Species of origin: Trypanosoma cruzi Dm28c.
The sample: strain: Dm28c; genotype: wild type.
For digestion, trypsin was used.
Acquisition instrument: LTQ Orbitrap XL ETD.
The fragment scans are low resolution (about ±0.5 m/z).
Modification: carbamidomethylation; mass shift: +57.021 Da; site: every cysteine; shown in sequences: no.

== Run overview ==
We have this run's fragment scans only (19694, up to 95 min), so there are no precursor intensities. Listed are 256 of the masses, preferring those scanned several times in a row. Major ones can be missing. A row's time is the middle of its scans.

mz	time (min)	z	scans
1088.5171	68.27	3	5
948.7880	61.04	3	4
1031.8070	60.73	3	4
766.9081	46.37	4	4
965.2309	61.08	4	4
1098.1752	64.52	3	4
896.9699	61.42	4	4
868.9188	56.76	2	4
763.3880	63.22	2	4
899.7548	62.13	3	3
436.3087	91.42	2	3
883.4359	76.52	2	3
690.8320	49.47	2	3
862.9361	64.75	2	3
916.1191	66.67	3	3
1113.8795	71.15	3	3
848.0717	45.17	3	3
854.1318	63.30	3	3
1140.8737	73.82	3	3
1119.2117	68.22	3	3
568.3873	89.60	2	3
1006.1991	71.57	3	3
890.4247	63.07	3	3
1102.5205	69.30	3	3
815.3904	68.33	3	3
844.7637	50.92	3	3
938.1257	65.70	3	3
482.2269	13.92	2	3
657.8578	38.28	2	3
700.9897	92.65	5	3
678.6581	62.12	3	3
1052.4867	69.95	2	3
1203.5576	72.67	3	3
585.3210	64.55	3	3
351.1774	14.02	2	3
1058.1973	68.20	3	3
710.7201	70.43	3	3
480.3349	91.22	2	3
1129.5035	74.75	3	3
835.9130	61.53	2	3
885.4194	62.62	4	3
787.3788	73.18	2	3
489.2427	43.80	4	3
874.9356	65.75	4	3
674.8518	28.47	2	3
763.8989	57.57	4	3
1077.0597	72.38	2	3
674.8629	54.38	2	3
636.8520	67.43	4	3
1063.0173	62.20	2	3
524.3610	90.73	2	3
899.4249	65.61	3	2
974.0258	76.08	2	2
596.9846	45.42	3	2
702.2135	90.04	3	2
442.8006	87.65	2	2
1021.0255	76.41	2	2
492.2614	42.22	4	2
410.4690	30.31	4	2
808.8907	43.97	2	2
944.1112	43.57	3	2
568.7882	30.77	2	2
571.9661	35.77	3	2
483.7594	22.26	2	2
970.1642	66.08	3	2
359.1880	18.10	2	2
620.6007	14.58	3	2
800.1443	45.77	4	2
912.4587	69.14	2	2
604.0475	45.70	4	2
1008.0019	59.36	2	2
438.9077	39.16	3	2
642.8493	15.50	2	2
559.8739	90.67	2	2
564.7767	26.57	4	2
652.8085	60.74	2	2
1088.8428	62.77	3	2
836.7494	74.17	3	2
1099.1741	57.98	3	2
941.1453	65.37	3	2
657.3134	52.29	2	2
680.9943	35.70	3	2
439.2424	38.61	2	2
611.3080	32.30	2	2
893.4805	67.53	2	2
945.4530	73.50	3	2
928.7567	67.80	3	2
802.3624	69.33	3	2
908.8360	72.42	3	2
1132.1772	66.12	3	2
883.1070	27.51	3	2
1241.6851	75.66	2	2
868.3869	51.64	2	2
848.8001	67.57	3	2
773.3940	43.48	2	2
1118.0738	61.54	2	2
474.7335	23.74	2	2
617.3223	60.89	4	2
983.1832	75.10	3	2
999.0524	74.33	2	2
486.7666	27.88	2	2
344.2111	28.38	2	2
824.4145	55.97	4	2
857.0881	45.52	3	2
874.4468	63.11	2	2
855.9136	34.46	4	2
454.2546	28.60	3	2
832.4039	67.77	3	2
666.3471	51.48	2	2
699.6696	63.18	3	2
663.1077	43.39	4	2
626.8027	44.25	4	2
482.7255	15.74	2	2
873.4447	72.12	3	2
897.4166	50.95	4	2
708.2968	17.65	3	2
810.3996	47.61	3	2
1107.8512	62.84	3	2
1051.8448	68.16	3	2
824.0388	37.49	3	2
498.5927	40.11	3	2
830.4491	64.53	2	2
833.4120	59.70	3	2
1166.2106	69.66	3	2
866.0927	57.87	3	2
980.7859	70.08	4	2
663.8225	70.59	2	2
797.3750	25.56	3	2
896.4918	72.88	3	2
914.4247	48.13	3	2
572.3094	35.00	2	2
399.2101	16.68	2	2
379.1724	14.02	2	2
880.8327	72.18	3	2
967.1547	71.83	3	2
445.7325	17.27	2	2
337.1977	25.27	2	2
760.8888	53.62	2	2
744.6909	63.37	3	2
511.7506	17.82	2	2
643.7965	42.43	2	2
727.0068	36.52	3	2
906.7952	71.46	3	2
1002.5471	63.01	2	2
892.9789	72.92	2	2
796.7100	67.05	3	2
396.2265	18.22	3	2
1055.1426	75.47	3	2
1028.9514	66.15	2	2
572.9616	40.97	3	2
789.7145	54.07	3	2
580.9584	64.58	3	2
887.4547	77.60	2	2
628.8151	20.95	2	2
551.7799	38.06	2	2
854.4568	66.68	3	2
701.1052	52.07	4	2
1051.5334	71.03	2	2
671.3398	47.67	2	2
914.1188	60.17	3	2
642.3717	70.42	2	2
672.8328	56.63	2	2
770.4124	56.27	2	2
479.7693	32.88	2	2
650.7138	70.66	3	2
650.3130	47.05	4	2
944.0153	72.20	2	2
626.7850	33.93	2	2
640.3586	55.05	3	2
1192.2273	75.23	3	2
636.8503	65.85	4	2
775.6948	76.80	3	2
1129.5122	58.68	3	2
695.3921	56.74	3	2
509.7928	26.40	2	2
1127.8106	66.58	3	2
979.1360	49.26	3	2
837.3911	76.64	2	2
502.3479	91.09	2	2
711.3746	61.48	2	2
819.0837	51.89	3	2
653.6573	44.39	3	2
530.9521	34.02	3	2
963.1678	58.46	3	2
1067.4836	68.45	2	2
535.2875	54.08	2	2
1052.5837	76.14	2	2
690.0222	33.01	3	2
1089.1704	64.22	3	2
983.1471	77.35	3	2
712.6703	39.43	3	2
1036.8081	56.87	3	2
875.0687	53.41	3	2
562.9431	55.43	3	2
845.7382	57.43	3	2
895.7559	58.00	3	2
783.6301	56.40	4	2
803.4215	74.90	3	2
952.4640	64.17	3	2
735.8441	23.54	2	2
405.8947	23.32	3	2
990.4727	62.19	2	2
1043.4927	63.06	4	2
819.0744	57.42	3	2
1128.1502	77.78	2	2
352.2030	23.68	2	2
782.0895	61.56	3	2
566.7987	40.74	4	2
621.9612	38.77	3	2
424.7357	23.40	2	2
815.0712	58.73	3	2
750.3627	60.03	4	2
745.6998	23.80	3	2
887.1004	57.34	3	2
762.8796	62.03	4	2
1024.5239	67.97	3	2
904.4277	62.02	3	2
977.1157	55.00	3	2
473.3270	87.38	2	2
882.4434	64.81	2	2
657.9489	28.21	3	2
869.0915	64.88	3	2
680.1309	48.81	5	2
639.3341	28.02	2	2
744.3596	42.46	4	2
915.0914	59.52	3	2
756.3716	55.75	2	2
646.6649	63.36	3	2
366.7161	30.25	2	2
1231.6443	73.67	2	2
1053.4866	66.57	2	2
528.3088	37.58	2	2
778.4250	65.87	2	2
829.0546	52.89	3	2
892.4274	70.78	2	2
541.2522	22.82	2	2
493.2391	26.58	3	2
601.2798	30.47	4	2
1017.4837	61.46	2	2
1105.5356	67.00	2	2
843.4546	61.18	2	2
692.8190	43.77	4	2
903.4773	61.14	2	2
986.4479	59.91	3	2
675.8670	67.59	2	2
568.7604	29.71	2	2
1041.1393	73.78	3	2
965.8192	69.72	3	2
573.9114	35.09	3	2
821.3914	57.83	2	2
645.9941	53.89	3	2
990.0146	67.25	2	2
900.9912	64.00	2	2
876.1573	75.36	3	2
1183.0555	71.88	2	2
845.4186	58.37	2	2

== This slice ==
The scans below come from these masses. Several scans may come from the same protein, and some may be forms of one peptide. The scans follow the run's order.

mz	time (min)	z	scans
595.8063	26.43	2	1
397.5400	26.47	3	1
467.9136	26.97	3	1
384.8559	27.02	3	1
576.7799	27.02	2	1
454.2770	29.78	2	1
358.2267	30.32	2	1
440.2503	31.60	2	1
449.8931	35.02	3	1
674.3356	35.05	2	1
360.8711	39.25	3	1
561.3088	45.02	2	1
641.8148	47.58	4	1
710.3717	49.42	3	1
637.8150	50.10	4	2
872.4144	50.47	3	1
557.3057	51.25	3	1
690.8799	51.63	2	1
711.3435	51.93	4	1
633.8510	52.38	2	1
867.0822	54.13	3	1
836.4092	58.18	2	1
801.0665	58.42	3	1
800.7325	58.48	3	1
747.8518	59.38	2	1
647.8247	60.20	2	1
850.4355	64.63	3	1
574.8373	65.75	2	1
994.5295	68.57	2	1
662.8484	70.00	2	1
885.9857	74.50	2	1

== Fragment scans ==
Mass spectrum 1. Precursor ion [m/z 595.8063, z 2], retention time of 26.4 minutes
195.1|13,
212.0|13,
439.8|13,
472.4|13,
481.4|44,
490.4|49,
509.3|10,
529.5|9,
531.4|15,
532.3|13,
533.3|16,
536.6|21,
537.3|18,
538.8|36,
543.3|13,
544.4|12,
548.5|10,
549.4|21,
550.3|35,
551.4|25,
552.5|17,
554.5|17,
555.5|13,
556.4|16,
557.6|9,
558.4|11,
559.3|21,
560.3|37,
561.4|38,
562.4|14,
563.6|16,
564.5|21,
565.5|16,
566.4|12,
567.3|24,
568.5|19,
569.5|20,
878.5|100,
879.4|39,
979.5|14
Peptide call: NPTPVDEYKK (0.99)
From: Flagellum attachment zone protein 3 (TCDM_03809, V5BSM8)
Assigned peaks:
  195.1 b2-NH3
  212.0 b2
  439.8 y7++
  490.4 y8++
  509.3 b5
  538.8 y9++
  549.4 y4-H2O
  550.3 y4-NH3
  567.3 y4
  878.5 y7
  879.4 y7 isotope
  979.5 y8

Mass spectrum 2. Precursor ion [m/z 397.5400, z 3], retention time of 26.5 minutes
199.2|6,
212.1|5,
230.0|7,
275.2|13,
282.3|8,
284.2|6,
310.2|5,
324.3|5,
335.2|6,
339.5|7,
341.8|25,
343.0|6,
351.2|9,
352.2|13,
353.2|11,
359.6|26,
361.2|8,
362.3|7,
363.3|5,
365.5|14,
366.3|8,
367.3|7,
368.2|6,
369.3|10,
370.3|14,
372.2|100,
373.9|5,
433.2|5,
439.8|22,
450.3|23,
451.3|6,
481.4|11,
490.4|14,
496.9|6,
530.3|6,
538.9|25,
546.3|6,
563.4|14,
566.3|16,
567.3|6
Same neutral mass as scan 1, in a different charge state and at about the same time. Shared peaks include that scan's b2, y7++, y8++ and y9++.
Peptide call: NPTPVDEYKK (0.99)
From: Flagellum attachment zone protein 3 (TCDM_03809, V5BSM8)
Assigned peaks:
  212.1 b2
  275.2 y2
  341.8 y5++
  439.8 y7++
  490.4 y8++
  538.9 y9++

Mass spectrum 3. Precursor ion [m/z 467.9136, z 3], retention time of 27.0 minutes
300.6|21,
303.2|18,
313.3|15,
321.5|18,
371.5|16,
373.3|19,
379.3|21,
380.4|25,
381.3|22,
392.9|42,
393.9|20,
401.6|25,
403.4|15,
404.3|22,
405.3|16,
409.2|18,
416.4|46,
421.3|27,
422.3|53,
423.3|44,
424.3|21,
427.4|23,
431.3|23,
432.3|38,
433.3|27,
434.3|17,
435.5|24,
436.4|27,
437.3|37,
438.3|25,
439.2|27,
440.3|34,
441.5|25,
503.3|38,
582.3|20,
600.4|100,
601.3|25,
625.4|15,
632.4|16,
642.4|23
Peptide call: KRLEDCPSLQR (0.99)
From: Flagellum attachment zone protein 3 (TCDM_03809, V5BSM8)
Assigned peaks:
  303.2 y2
  392.9 b6-H2O++
  416.4 y3
  503.3 y4
  600.4 y5
  601.3 y5 isotope
  642.4 b5

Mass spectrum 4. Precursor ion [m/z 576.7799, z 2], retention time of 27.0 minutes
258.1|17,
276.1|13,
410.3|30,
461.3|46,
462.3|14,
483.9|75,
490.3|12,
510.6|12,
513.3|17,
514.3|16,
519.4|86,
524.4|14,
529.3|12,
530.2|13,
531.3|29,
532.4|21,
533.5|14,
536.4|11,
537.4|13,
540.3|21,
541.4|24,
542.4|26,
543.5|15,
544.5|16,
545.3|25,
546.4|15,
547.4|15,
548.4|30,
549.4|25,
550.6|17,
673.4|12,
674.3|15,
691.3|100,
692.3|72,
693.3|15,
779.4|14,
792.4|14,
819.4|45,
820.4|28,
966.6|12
Peptide call: DAFKDDSVQK (0.99)
From: Flagellum attachment zone protein 3 (TCDM_03809, V5BSM8)
Assigned peaks:
  258.1 y2-NH3
  410.3 y7++
  461.3 y4
  483.9 y8++
  519.4 y9++
  674.3 b6-H2O or y6-NH3
  691.3 y6
  779.4 b7
  819.4 y7
  820.4 y7 isotope
  966.6 y8

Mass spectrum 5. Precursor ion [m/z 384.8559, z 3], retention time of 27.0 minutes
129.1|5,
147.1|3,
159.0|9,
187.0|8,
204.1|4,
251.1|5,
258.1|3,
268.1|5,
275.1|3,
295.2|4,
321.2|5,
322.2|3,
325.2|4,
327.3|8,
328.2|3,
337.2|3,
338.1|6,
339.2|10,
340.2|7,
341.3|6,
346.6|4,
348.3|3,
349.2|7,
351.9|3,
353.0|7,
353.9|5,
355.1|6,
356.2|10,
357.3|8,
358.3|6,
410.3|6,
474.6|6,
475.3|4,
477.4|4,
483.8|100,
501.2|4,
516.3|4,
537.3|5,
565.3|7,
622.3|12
Peptide call: DAFKDDSVQK (0.95)
From: Flagellum attachment zone protein 3 (TCDM_03809, V5BSM8)
Assigned peaks:
  147.1 y1
  159.0 a2
  187.0 b2
  275.1 y2
  356.2 y3-H2O
  410.3 y7++
  483.8 y8++

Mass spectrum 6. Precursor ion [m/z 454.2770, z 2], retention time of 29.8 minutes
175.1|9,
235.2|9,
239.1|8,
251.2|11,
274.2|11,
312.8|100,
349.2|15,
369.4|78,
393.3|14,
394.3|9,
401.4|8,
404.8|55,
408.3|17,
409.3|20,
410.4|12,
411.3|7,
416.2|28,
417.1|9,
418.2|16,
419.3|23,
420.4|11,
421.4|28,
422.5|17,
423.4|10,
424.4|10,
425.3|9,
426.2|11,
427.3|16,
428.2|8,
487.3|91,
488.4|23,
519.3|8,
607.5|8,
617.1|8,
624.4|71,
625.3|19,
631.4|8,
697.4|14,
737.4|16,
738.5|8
Peptide call: VAIHAQLR (0.99)
From: Flagellum attachment zone protein 3 (TCDM_03809, V5BSM8)
Assigned peaks:
  175.1 y1
  312.8 y5++
  369.4 y6++
  393.3 a4
  404.8 y7++
  416.2 y3
  417.1 y3 isotope
  421.4 b4
  487.3 y4
  488.4 y4 isotope
  607.5 y5-NH3
  624.4 y5
  625.3 y5 isotope
  737.4 y6
  738.5 y6 isotope

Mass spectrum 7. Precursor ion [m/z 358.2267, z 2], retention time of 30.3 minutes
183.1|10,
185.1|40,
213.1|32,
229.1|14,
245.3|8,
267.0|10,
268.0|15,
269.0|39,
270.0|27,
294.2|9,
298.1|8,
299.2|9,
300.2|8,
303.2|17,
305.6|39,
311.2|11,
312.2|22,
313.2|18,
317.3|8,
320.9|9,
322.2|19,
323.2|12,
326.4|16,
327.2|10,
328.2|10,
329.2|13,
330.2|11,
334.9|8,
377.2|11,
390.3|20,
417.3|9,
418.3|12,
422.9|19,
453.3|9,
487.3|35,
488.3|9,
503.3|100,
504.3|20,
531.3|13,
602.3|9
Peptide call: LVISGAR (0.65)
From: J domain-containing protein (TCDM_02420, V5BRT9), if the peptide is right
Assigned peaks:
  185.1 a2
  213.1 b2
  303.2 y3
  326.4 b3
  390.3 y4
  503.3 y5
  504.3 y5 isotope
  602.3 y6

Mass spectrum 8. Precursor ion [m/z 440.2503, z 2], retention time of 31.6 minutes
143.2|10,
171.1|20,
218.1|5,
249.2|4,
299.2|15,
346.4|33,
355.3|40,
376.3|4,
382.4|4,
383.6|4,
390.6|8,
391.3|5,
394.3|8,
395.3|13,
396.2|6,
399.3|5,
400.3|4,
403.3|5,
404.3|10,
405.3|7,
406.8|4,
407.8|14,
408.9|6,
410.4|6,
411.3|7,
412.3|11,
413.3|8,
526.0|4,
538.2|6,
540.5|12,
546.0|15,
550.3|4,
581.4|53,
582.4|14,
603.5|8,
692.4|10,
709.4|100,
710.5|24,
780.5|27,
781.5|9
Peptide call: VAQYSLAK (0.98)
From: Flagellum attachment zone protein 3 (TCDM_03809, V5BSM8)
Assigned peaks:
  143.2 a2
  171.1 b2
  218.1 y2
  299.2 b3
  346.4 y6-H2O++
  355.3 y6++
  581.4 y5
  582.4 y5 isotope
  692.4 y6-NH3
  709.4 y6
  710.5 y6 isotope
  780.5 y7
  781.5 y7 isotope

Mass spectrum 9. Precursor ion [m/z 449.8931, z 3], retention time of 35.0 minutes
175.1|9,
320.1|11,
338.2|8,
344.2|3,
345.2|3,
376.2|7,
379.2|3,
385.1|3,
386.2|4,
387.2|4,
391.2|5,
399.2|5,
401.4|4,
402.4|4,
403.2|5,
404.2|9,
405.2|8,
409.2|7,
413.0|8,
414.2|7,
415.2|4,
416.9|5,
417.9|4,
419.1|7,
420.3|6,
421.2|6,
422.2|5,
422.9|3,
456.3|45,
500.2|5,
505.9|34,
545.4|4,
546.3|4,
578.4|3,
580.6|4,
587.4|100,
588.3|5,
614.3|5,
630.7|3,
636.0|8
Peptide call: SSYVPSLNTSHR (0.99)
From: Flagellum attachment zone protein 3 (TCDM_03809, V5BSM8)
Assigned peaks:
  175.1 y1 or b2
  320.1 b3-H2O
  338.2 b3
  399.2 y3
  456.3 y8++
  500.2 y4
  505.9 y9++
  587.4 y10++ or b11++
  614.3 y5

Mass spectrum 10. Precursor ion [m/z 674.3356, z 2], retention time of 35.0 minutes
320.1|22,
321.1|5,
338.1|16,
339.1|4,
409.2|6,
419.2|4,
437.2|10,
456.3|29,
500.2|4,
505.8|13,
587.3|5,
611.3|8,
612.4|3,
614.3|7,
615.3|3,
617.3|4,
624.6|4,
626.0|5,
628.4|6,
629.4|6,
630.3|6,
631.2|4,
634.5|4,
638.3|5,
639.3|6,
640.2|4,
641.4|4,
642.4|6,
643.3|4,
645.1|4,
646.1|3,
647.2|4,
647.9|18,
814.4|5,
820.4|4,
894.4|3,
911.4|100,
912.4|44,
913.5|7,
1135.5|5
The same neutral mass as scan 9, in a different charge state and at about the same time. Recurring here: scan 9's b3, y4, y5, y8++ and y9++.
Peptide call: SSYVPSLNTSHR (0.99)
From: Flagellum attachment zone protein 3 (TCDM_03809, V5BSM8)
Assigned peaks:
  320.1 b3-H2O
  338.1 b3
  409.2 a4
  419.2 b4-H2O
  437.2 b4
  456.3 y8++
  500.2 y4
  505.8 y9++
  614.3 y5
  615.3 y5 isotope
  814.4 y7
  820.4 a8
  894.4 y8-NH3
  911.4 y8
  912.4 y8 isotope

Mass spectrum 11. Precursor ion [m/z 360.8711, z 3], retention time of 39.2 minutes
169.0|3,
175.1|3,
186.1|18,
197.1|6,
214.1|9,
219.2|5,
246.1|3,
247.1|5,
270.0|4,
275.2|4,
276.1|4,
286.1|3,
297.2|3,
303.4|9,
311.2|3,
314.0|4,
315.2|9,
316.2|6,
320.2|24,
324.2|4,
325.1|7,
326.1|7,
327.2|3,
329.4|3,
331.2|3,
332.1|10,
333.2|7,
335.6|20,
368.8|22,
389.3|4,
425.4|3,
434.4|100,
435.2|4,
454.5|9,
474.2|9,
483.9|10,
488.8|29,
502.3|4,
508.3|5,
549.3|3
Peptide call: NVMPHLITR (0.99)
From: Flagellum attachment zone protein 3 (TCDM_03809, V5BSM8)
Assigned peaks:
  175.1 y1
  186.1 a2
  214.1 b2
  320.2 y5++
  368.8 y6++
  389.3 y3
  434.4 y7++
  483.9 y8++
  502.3 y4

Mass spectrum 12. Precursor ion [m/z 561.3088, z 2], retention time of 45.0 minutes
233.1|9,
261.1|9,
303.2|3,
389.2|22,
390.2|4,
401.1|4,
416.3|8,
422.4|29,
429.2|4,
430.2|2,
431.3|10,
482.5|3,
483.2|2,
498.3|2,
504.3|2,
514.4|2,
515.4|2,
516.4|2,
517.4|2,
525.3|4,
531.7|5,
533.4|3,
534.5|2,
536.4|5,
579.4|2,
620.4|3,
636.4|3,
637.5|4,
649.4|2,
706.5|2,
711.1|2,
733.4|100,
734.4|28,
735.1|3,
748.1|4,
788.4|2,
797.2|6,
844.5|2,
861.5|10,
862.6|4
Peptide call: FLQPGYLQR (0.99)
From: Flagellum attachment zone protein 3 (TCDM_03809, V5BSM8)
Assigned peaks:
  233.1 a2
  261.1 b2
  303.2 y2
  389.2 b3
  390.2 b3 isotope
  416.3 y3
  431.3 y7++
  525.3 b5-H2O
  579.4 y4
  636.4 y5
  706.5 b6
  733.4 y6
  734.4 y6 isotope
  844.5 y7-NH3
  861.5 y7
  862.6 y7 isotope

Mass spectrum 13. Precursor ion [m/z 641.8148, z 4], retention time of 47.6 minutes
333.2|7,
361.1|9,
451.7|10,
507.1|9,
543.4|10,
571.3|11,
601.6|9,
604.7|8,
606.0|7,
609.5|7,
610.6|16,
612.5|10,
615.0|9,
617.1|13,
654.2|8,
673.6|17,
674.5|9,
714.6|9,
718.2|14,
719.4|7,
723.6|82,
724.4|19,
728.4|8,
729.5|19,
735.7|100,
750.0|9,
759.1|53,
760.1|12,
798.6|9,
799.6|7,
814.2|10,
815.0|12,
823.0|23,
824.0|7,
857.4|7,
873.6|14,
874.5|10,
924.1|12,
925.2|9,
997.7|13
Peptide call: M[+15.9949]GGVPLFTTQAPSKEFEVDEHTK (0.90)
From: Flagellum attachment zone protein 3 (TCDM_03809, V5BSM8)
Assigned peaks:
  333.2 a4
  361.1 b4
  571.3 b6
  718.2 b7
  719.4 b7 isotope
  723.6 y12++
  728.4 y6
  735.7 y19+++
  750.0 y13-H2O++
  759.1 y13++
  823.0 y14++
  857.4 y7
  873.6 y15++
  924.1 y16++
  997.7 y17++

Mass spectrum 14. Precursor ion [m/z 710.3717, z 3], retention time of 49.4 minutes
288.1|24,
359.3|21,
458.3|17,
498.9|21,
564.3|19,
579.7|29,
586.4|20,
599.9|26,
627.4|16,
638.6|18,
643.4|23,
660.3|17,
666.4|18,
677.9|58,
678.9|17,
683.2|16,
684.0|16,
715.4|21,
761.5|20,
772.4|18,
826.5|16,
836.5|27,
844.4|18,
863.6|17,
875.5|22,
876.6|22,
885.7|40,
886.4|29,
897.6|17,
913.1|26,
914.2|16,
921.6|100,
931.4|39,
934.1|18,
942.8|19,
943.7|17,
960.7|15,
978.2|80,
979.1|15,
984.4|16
Peptide call: KQQELQAAVMASEEQVALR (0.99)
From: Flagellum attachment zone protein 3 (TCDM_03809, V5BSM8)
Assigned peaks:
  288.1 y2
  359.3 y3
  458.3 y4
  498.9 b9++
  564.3 b10++
  586.4 y5
  599.9 b11++
  627.4 b5
  643.4 b12++ or y12-H2O++
  715.4 y6
  772.4 b14++
  826.5 b7
  836.5 b15++
  844.4 y7
  885.7 b16++
  897.6 b8
  921.6 b17++
  931.4 y8
  978.2 b18++

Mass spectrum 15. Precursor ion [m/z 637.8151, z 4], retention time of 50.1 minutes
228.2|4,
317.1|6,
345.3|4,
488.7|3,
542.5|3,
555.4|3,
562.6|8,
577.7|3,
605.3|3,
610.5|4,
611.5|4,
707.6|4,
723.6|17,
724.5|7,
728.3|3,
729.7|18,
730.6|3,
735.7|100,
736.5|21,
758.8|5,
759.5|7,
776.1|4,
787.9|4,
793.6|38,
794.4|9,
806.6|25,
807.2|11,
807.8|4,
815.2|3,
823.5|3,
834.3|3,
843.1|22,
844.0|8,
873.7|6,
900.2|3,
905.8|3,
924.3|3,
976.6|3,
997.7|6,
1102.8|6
Compared with scan 13, this peptide measures about 16.00 Da lighter. Shared peaks include that scan's y6, y12++, y13++, y15++, y17++ and y19+++. Shifted by that mass: scan 13's b4 to 345.3, b6 to 555.4.
Peptide call: MGGVPLFTTQAPSKEFEVDEHTK (0.90)
From: Flagellum attachment zone protein 3 (TCDM_03809, V5BSM8)
Assigned peaks:
  228.2 b3-H2O
  345.3 b4
  555.4 b6
  723.6 y12++
  728.3 y6
  735.7 y19+++
  758.8 y13++
  806.6 y22+++
  873.7 y15++
  997.7 y17++
  1102.8 y19++

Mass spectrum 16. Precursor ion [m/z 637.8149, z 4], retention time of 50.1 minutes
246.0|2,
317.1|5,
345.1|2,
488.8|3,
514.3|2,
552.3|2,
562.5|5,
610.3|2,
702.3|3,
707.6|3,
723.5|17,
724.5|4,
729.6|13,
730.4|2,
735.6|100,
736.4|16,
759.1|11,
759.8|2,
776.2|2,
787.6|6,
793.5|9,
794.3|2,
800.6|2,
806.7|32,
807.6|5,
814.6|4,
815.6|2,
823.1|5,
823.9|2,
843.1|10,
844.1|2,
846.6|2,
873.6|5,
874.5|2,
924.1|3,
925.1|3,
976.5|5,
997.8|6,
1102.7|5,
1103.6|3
Same precursor as scan 15 and at about the same time. The peaks in common include scan 15's b4, y12++, y13++, y15++, y17++, y19++, y19+++ and y22+++.
Peptide call: MGGVPLFTTQAPSKEFEVDEHTK (0.99)
From: Flagellum attachment zone protein 3 (TCDM_03809, V5BSM8)
Assigned peaks:
  246.0 b3
  317.1 a4
  345.1 b4
  514.3 y4
  552.3 b11++
  702.3 b7
  723.5 y12++
  729.6 y19-H2O+++
  735.6 y19+++
  759.1 y13++
  787.6 y21+++
  806.7 y22+++
  823.1 y14++
  873.6 y15++
  924.1 y16++
  997.8 y17++
  1102.7 y19++

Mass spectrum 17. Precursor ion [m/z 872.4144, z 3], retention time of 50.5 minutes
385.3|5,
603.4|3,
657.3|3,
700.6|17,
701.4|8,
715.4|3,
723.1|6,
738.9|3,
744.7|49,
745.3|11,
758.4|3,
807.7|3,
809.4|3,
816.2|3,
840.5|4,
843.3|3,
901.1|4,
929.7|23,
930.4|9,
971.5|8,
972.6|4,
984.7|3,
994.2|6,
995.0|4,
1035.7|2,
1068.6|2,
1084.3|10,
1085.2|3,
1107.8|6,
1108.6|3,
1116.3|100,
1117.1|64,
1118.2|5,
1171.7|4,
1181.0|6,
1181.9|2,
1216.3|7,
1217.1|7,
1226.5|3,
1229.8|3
Peptide call: ALAEPFEGGEDATVSGLPHTNDIM[+15.9949]K (0.90)
From: Flagellum attachment zone protein 3 (TCDM_03809, V5BSM8)
Assigned peaks:
  385.3 b4
  744.7 y21+++
  758.4 b7
  807.7 y15++
  929.7 y18++
  971.5 y8
  972.6 y8 isotope
  1084.3 y9
  1085.2 y9 isotope
  1116.3 y21++ or b11

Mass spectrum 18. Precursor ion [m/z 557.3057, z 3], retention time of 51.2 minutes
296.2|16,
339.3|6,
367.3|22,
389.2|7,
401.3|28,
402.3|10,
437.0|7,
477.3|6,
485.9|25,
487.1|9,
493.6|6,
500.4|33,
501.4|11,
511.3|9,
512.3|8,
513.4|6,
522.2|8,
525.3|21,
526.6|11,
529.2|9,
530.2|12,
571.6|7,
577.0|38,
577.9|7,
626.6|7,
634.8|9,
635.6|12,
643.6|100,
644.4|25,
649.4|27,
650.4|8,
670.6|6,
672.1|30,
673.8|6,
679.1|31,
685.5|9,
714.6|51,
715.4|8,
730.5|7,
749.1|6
Peptide call: ELAAWERENAVLLR (0.98)
From: Flagellum attachment zone protein 3 (TCDM_03809, V5BSM8)
Assigned peaks:
  296.2 b3-H2O
  367.3 b4-H2O or y9+++
  401.3 y3
  402.3 y3 isotope
  485.9 y8++
  493.6 b8++
  500.4 y4
  501.4 y4 isotope
  577.0 b10-H2O++
  635.6 b11++
  643.6 y10++
  679.1 y11++
  685.5 y6
  714.6 y12++

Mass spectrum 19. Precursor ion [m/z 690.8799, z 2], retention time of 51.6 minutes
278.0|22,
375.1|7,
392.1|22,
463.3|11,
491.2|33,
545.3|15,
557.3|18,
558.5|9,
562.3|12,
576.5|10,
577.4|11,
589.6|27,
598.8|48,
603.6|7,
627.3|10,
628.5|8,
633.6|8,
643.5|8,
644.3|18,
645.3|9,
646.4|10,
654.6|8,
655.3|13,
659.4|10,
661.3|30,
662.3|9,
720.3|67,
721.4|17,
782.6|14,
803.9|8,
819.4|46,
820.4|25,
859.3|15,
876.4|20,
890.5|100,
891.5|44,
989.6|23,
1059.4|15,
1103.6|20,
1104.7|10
Peptide call: NYNVAVYPVLTK (0.99)
From: Uncharacterized protein (C4B63_57g113, A0A2V2V015)
Assigned peaks:
  278.0 b2
  375.1 b3-NH3
  392.1 b3
  463.3 a4
  491.2 b4
  545.3 b5-NH3
  557.3 y5
  562.3 b5
  633.6 y11++
  644.3 b6-NH3
  645.3 b6-NH3 isotope
  661.3 b6
  662.3 b6 isotope
  720.3 y6
  721.4 y6 isotope
  819.4 y7
  820.4 y7 isotope
  890.5 y8
  891.5 y8 isotope
  989.6 y9
  1103.6 y10
  1104.7 y10 isotope

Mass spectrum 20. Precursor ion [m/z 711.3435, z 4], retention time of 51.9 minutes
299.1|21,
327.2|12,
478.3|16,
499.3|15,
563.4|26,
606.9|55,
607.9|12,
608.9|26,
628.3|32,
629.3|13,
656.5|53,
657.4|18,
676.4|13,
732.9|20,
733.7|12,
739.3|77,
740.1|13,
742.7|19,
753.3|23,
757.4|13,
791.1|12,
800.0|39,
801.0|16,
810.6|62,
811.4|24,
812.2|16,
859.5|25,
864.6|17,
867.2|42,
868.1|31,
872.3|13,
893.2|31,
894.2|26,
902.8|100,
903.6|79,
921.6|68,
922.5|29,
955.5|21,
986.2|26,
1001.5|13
Peptide call: DKALAEPFEGGEDATVSGLPHTNDIMK (0.99)
From: Flagellum attachment zone protein 3 (TCDM_03809, V5BSM8)
Assigned peaks:
  478.3 y8++
  499.3 b5
  563.4 y10++
  606.9 y11++
  628.3 b6
  629.3 b6 isotope
  656.5 y12++
  739.3 y21+++
  742.7 y14++
  757.4 b15-H2O++
  791.1 y15-H2O++
  800.0 y15++
  859.5 b17++
  864.6 y16++
  867.2 y25+++
  872.3 b8
  893.2 y17++
  921.6 y18++
  955.5 y8
  986.2 y19++
  1001.5 b9

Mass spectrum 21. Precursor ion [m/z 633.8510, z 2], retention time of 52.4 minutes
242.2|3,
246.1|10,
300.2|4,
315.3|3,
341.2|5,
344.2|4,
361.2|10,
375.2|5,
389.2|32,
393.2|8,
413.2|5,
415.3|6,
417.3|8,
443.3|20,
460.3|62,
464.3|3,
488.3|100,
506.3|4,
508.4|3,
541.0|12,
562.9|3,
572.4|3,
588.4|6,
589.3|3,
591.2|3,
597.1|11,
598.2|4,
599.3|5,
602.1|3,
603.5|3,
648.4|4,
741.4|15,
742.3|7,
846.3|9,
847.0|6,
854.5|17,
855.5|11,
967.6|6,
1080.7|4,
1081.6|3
Peptide call: SVLLLNYDTTK (0.90)
From: Uncharacterized protein (C4B63_57g113, A0A2V2V015)
Assigned peaks:
  300.2 b3
  413.2 b4
  464.3 y4
  508.4 b5-H2O
  541.0 y9++
  741.4 y6
  742.3 y6 isotope
  854.5 y7
  855.5 y7 isotope
  967.6 y8
  1080.7 y9

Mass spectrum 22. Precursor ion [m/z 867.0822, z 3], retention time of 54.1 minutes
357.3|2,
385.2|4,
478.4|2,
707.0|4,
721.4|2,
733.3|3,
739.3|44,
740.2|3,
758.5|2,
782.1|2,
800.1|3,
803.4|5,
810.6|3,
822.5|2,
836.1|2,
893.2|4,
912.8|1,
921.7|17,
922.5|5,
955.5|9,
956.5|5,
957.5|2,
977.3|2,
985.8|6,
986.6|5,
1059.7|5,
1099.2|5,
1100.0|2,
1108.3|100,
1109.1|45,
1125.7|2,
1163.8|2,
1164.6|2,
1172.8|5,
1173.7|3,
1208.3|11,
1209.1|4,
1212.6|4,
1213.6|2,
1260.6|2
Compared with scan 17, the neutral mass is about 16.00 Da lighter. Recurring here: scan 17's b4 and b7. Shifted by that mass, divided by the ion's charge: that scan's y8 to 955.5, y18++ to 921.7, y21+++ to 739.3.
Peptide call: ALAEPFEGGEDATVSGLPHTNDIMK (0.99)
From: Flagellum attachment zone protein 3 (TCDM_03809, V5BSM8)
Assigned peaks:
  357.3 a4
  385.2 b4
  721.4 y6
  739.3 y21+++
  758.5 b7
  893.2 y17++
  921.7 y18++
  955.5 y8
  956.5 y8 isotope
  1059.7 y20++
  1108.3 y21++
  1125.7 y10
  1172.8 y22++
  1208.3 y23++
  1212.6 y11
  1213.6 y11 isotope

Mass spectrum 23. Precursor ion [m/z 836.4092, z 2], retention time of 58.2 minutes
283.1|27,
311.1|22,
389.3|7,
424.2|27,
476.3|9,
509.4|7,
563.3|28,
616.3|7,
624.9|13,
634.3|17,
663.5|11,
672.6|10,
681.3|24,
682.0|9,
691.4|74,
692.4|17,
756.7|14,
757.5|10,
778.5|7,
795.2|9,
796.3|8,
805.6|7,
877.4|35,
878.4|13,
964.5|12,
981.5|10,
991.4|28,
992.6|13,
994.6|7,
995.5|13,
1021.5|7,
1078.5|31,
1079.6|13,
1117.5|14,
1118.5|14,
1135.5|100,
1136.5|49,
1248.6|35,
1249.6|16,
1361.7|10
Peptide call: YFLLGSNWGASSGNAK (0.99)
From: Flagellum attachment zone protein 3 (TCDM_03809, V5BSM8)
Assigned peaks:
  283.1 a2
  311.1 b2
  389.3 y4
  424.2 b3
  476.3 y5
  509.4 a4
  563.3 y6
  616.3 y7-H2O
  624.9 y13++
  634.3 y7
  663.5 b6-H2O
  672.6 y14-H2O++
  681.3 b6
  691.4 y8
  692.4 y8 isotope
  778.5 b7-NH3
  877.4 y9
  878.4 y9 isotope
  964.5 b8-NH3
  981.5 b8
  991.4 y10
  992.6 y10 isotope
  1021.5 b9-NH3
  1078.5 y11
  1079.6 y11 isotope
  1117.5 y12-H2O
  1118.5 y12-NH3
  1135.5 y12
  1136.5 y12 isotope
  1248.6 y13
  1249.6 y13 isotope
  1361.7 y14

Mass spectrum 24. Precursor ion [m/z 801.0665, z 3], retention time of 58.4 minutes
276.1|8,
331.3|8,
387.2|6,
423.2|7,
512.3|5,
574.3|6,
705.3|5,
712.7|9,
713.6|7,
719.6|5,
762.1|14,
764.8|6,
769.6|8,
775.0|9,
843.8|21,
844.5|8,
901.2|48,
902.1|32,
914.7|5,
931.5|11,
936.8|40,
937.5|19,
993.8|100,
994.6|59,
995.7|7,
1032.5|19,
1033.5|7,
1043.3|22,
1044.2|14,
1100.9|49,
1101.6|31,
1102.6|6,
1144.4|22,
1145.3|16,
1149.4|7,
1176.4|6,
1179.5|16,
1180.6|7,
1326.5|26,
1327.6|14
Peptide call: LSDVNADYVEAYFKPLGNQTR selected as M+1 (0.55); or LSDVNADYVEAYFKPLGN[+0.9840]QTR (0.35); or LSDVNADYVEAYFKPLGNQ[+0.9840]TR (0.05)
From: 3-hydroxyisobutyryl-CoA hydrolase (C4B63_20g213, A0A2V2VHV7)
Assigned peaks under the best match:
  276.1 y2
  512.3 b5-NH3
  712.7 y12++
  762.1 y13++
  843.8 y14++
  901.2 y15++
  936.8 y16++
  993.8 y17++
  1043.3 y18++
  1100.9 y19++
  1144.4 y20++

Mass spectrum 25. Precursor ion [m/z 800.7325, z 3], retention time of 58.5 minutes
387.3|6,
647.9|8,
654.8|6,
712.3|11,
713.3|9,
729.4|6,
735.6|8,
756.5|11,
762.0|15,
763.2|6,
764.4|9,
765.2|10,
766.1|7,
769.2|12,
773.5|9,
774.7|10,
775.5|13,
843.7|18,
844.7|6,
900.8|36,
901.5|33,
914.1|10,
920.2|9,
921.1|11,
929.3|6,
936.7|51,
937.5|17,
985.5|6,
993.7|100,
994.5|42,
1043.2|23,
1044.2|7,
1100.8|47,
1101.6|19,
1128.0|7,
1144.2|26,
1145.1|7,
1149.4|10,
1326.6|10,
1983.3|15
Peptide call: LSDVNADYVEAYFKPLGNQTR (0.99)
From: 3-hydroxyisobutyryl-CoA hydrolase (C4B63_20g213, A0A2V2VHV7)
Assigned peaks:
  647.9 y11++
  712.3 y12++
  735.6 b13-H2O++
  762.0 y13++
  843.7 y14++
  900.8 y15++
  936.7 y16++
  993.7 y17++
  1043.2 y18++
  1100.8 y19++
  1144.2 y20++

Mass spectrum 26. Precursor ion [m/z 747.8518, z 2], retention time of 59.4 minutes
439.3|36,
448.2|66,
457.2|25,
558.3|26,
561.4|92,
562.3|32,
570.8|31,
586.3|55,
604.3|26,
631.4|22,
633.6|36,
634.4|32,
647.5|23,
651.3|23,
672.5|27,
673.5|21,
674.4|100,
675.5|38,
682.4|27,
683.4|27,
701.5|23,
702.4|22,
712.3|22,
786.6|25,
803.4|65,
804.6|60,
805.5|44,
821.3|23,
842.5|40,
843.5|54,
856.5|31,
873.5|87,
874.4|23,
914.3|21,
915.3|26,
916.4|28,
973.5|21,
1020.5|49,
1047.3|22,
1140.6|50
Peptide call: EDETFQALIDDAK (0.99)
From: Flagellum attachment zone protein 3 (TCDM_03809, V5BSM8)
Assigned peaks:
  448.2 y4
  457.2 b4-H2O
  561.4 y5
  562.3 y5 isotope
  604.3 b5-H2O
  674.4 y6
  675.5 y6 isotope
  683.4 y12++
  803.4 b7-H2O
  821.3 b7
  873.5 y8
  874.4 y8 isotope
  916.4 b8-H2O
  1020.5 y9

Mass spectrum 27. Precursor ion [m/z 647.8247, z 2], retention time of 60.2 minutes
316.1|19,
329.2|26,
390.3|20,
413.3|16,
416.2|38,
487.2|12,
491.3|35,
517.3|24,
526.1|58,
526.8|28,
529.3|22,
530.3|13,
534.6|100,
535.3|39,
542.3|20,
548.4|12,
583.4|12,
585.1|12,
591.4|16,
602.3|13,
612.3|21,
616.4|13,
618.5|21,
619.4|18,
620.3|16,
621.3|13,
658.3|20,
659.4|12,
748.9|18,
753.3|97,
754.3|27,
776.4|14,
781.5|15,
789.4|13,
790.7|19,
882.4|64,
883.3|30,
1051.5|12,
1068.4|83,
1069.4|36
Peptide call: LLWEDFTNTR (0.99)
From: 3-hydroxyisobutyryl-CoA hydrolase (C4B63_20g213, A0A2V2VHV7)
Assigned peaks:
  390.3 y3
  413.3 b3
  491.3 y4
  534.6 y8++
  542.3 b4
  591.4 y9++
  753.3 y6
  754.3 y6 isotope
  882.4 y7
  883.3 y7 isotope
  1068.4 y8
  1069.4 y8 isotope

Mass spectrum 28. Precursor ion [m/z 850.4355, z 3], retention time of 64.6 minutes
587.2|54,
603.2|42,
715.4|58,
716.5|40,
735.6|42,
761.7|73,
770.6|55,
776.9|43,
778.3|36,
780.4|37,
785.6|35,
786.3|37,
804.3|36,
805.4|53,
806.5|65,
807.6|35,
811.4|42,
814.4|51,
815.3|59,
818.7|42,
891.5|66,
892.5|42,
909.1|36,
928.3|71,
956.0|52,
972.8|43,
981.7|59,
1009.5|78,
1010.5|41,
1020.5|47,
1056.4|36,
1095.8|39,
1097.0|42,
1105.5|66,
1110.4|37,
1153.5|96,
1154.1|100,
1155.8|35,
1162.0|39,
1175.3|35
Peptide call: GFPHIIILSPVTYTYMQNNDPK selected as M+1 (0.90)
From: Flagellum attachment zone protein 3 (TCDM_03809, V5BSM8)
Assigned peaks:
  587.2 y5
  715.4 y6
  770.6 b14++
  786.3 y13++
  891.5 b8
  892.5 b8 isotope
  981.7 b17++
  1009.5 y8
  1010.5 y8 isotope
  1095.8 b19++
  1110.4 y9
  1153.5 b20++

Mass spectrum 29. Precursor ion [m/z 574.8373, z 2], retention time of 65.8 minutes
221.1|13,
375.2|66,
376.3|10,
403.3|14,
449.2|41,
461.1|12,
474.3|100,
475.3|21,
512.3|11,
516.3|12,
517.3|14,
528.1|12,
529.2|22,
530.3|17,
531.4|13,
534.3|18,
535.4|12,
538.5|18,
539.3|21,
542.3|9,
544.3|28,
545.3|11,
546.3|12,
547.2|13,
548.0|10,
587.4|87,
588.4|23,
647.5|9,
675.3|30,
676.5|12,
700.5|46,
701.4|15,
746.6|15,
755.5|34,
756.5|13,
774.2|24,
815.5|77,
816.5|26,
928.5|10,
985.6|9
Peptide call: YGIDLLVSLR (0.99)
From: Flagellum attachment zone protein 3 (TCDM_03809, V5BSM8)
Assigned peaks:
  221.1 b2
  375.2 y3
  376.3 y3 isotope
  449.2 b4
  474.3 y4
  475.3 y4 isotope
  534.3 a5
  544.3 b5-H2O
  545.3 b5-H2O isotope
  587.4 y5
  588.4 y5 isotope
  675.3 b6
  676.5 b6 isotope
  700.5 y6
  701.4 y6 isotope
  815.5 y7
  816.5 y7 isotope
  928.5 y8
  985.6 y9

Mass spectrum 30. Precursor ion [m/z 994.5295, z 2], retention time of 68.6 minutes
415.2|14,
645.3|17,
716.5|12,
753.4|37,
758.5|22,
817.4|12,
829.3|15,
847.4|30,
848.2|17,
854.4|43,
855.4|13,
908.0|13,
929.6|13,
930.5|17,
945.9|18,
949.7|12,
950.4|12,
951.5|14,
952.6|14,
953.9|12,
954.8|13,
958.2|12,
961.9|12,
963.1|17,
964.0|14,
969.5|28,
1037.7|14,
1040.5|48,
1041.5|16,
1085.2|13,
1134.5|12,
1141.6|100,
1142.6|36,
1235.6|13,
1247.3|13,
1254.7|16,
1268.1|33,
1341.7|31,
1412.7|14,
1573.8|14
Peptide call: YWLLASITADTPQIGPNK (0.99)
From: Flagellum attachment zone protein 3 (TCDM_03809, V5BSM8)
Assigned peaks:
  415.2 y4
  716.5 b6-H2O
  753.4 y7
  829.3 b7-H2O
  847.4 b7
  854.4 y8
  855.4 y8 isotope
  930.5 b8-H2O
  951.5 y9-H2O
  969.5 y9
  1040.5 y10
  1041.5 y10 isotope
  1134.5 b10
  1141.6 y11
  1142.6 y11 isotope
  1235.6 b11
  1254.7 y12
  1341.7 y13
  1412.7 y14
  1573.8 b14

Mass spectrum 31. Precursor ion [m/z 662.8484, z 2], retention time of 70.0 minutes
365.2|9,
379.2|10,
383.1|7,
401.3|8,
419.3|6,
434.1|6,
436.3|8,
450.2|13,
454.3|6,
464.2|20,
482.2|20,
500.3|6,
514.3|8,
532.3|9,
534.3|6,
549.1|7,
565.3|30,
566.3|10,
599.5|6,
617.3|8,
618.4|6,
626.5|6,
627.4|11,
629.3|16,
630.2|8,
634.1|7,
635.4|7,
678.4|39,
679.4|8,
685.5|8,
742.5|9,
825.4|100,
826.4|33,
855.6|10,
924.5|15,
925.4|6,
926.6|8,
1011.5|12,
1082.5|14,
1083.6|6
Peptide call: ELASVFLDAFGR (0.99)
From: PH domain-containing protein (TCDM_03143, V5B4P4)
Assigned peaks:
  379.2 y3
  383.1 b4-H2O
  401.3 b4
  450.2 y4
  482.2 b5-H2O
  500.3 b5
  565.3 y5
  566.3 y5 isotope
  629.3 b6-H2O
  630.2 b6-H2O isotope
  678.4 y6
  679.4 y6 isotope
  742.5 b7-H2O
  825.4 y7
  826.4 y7 isotope
  924.5 y8
  925.4 y8 isotope
  1011.5 y9
  1082.5 y10
  1083.6 y10 isotope

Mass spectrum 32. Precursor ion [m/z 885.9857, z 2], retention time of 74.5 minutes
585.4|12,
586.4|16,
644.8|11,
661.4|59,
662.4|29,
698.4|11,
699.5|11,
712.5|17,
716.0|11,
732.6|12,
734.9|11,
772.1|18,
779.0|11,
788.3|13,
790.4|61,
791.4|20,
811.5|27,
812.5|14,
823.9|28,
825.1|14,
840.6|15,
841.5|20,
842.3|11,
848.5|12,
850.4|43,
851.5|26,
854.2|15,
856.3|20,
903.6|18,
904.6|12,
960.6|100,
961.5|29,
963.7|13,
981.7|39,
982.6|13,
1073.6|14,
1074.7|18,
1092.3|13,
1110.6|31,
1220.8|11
Peptide call: GVAVEEILGLEPEFLR (0.90)
From: Ubiquitin carboxyl-terminal hydrolase (TCDM_00861, V5DSM1)
Assigned peaks:
  585.4 b6
  661.4 y5
  662.4 y5 isotope
  698.4 b7
  790.4 y6
  791.4 y6 isotope
  811.5 b8
  812.5 b8 isotope
  903.6 y7
  904.6 y7 isotope
  960.6 y8
  961.5 y8 isotope
  963.7 b10-H2O
  981.7 b10
  982.6 b10 isotope
  1073.6 y9
  1110.6 b11

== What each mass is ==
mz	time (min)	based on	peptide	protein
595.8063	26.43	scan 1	NPTPVDEYKK	Flagellum attachment zone protein 3 (V5BSM8)
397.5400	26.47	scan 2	NPTPVDEYKK	Flagellum attachment zone protein 3 (V5BSM8)
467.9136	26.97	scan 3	KRLEDCPSLQR	Flagellum attachment zone protein 3 (V5BSM8)
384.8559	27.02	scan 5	DAFKDDSVQK	Flagellum attachment zone protein 3 (V5BSM8)
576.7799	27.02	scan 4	DAFKDDSVQK	Flagellum attachment zone protein 3 (V5BSM8)
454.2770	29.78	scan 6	VAIHAQLR	Flagellum attachment zone protein 3 (V5BSM8)
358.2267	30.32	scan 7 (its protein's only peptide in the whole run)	LVISGAR (uncertain)	J domain-containing protein (V5BRT9), if the peptide is right (rests on one peptide)
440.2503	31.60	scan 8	VAQYSLAK	Flagellum attachment zone protein 3 (V5BSM8)
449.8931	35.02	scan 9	SSYVPSLNTSHR	Flagellum attachment zone protein 3 (V5BSM8)
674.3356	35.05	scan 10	SSYVPSLNTSHR	Flagellum attachment zone protein 3 (V5BSM8)
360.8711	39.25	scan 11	NVMPHLITR	Flagellum attachment zone protein 3 (V5BSM8)
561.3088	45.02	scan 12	FLQPGYLQR	Flagellum attachment zone protein 3 (V5BSM8)
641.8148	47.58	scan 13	M[+15.9949]GGVPLFTTQAPSKEFEVDEHTK	Flagellum attachment zone protein 3 (V5BSM8)
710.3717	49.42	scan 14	KQQELQAAVMASEEQVALR	Flagellum attachment zone protein 3 (V5BSM8)
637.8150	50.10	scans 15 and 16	MGGVPLFTTQAPSKEFEVDEHTK	Flagellum attachment zone protein 3 (V5BSM8)
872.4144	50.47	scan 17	ALAEPFEGGEDATVSGLPHTNDIM[+15.9949]K	Flagellum attachment zone protein 3 (V5BSM8)
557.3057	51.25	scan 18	ELAAWERENAVLLR	Flagellum attachment zone protein 3 (V5BSM8)
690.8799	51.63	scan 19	NYNVAVYPVLTK	Uncharacterized protein (A0A2V2V015)
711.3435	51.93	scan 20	DKALAEPFEGGEDATVSGLPHTNDIMK	Flagellum attachment zone protein 3 (V5BSM8)
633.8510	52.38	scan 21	SVLLLNYDTTK	Uncharacterized protein (A0A2V2V015)
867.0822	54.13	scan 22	ALAEPFEGGEDATVSGLPHTNDIMK	Flagellum attachment zone protein 3 (V5BSM8)
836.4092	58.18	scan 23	YFLLGSNWGASSGNAK	Flagellum attachment zone protein 3 (V5BSM8)
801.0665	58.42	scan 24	LSDVNADYVEAYFKPLGNQTR selected as M+1 (uncertain)	3-hydroxyisobutyryl-CoA hydrolase (A0A2V2VHV7)
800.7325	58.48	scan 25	LSDVNADYVEAYFKPLGNQTR	3-hydroxyisobutyryl-CoA hydrolase (A0A2V2VHV7)
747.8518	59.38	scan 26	EDETFQALIDDAK	Flagellum attachment zone protein 3 (V5BSM8)
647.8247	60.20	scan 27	LLWEDFTNTR	3-hydroxyisobutyryl-CoA hydrolase (A0A2V2VHV7)
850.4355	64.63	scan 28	GFPHIIILSPVTYTYMQNNDPK selected as M+1	Flagellum attachment zone protein 3 (V5BSM8)
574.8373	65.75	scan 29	YGIDLLVSLR	Flagellum attachment zone protein 3 (V5BSM8)
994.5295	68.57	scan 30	YWLLASITADTPQIGPNK	Flagellum attachment zone protein 3 (V5BSM8)
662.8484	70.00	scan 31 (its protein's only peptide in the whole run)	ELASVFLDAFGR	PH domain-containing protein (V5B4P4) (rests on one peptide)
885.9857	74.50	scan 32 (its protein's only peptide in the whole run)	GVAVEEILGLEPEFLR	Ubiquitin carboxyl-terminal hydrolase (V5DSM1) (rests on one peptide)

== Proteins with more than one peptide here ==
- Scans 1, 2, 3, 4, 5, 6, 8, 9, 10, 11, 12, 13, 14, 15, 16, 17, 18, 20, 22, 23, 26, 28, 29 and 30: 18 peptides of Flagellum attachment zone protein 3 (TCDM_03809, V5BSM8). These scans cover residues 51-68, 76-88, 97-115, 120-133, 184-206, 232-242, 257-266, 270-296, 300-307, 354-371, 376-385, 392-403, 414-435, 553-568, 599-607 and 710-718 of its 798 residues.
- Scans 19 and 21: 2 peptides of Uncharacterized protein (C4B63_57g113, A0A2V2V015). These scans cover residues 524-535 and 1048-1058 of its 1183 residues.
- Scans 24, 25 and 27: 2 peptides of 3-hydroxyisobutyryl-CoA hydrolase (C4B63_20g213, A0A2V2VHV7). These scans cover residues 12-21 and 334-354 of its 362 residues.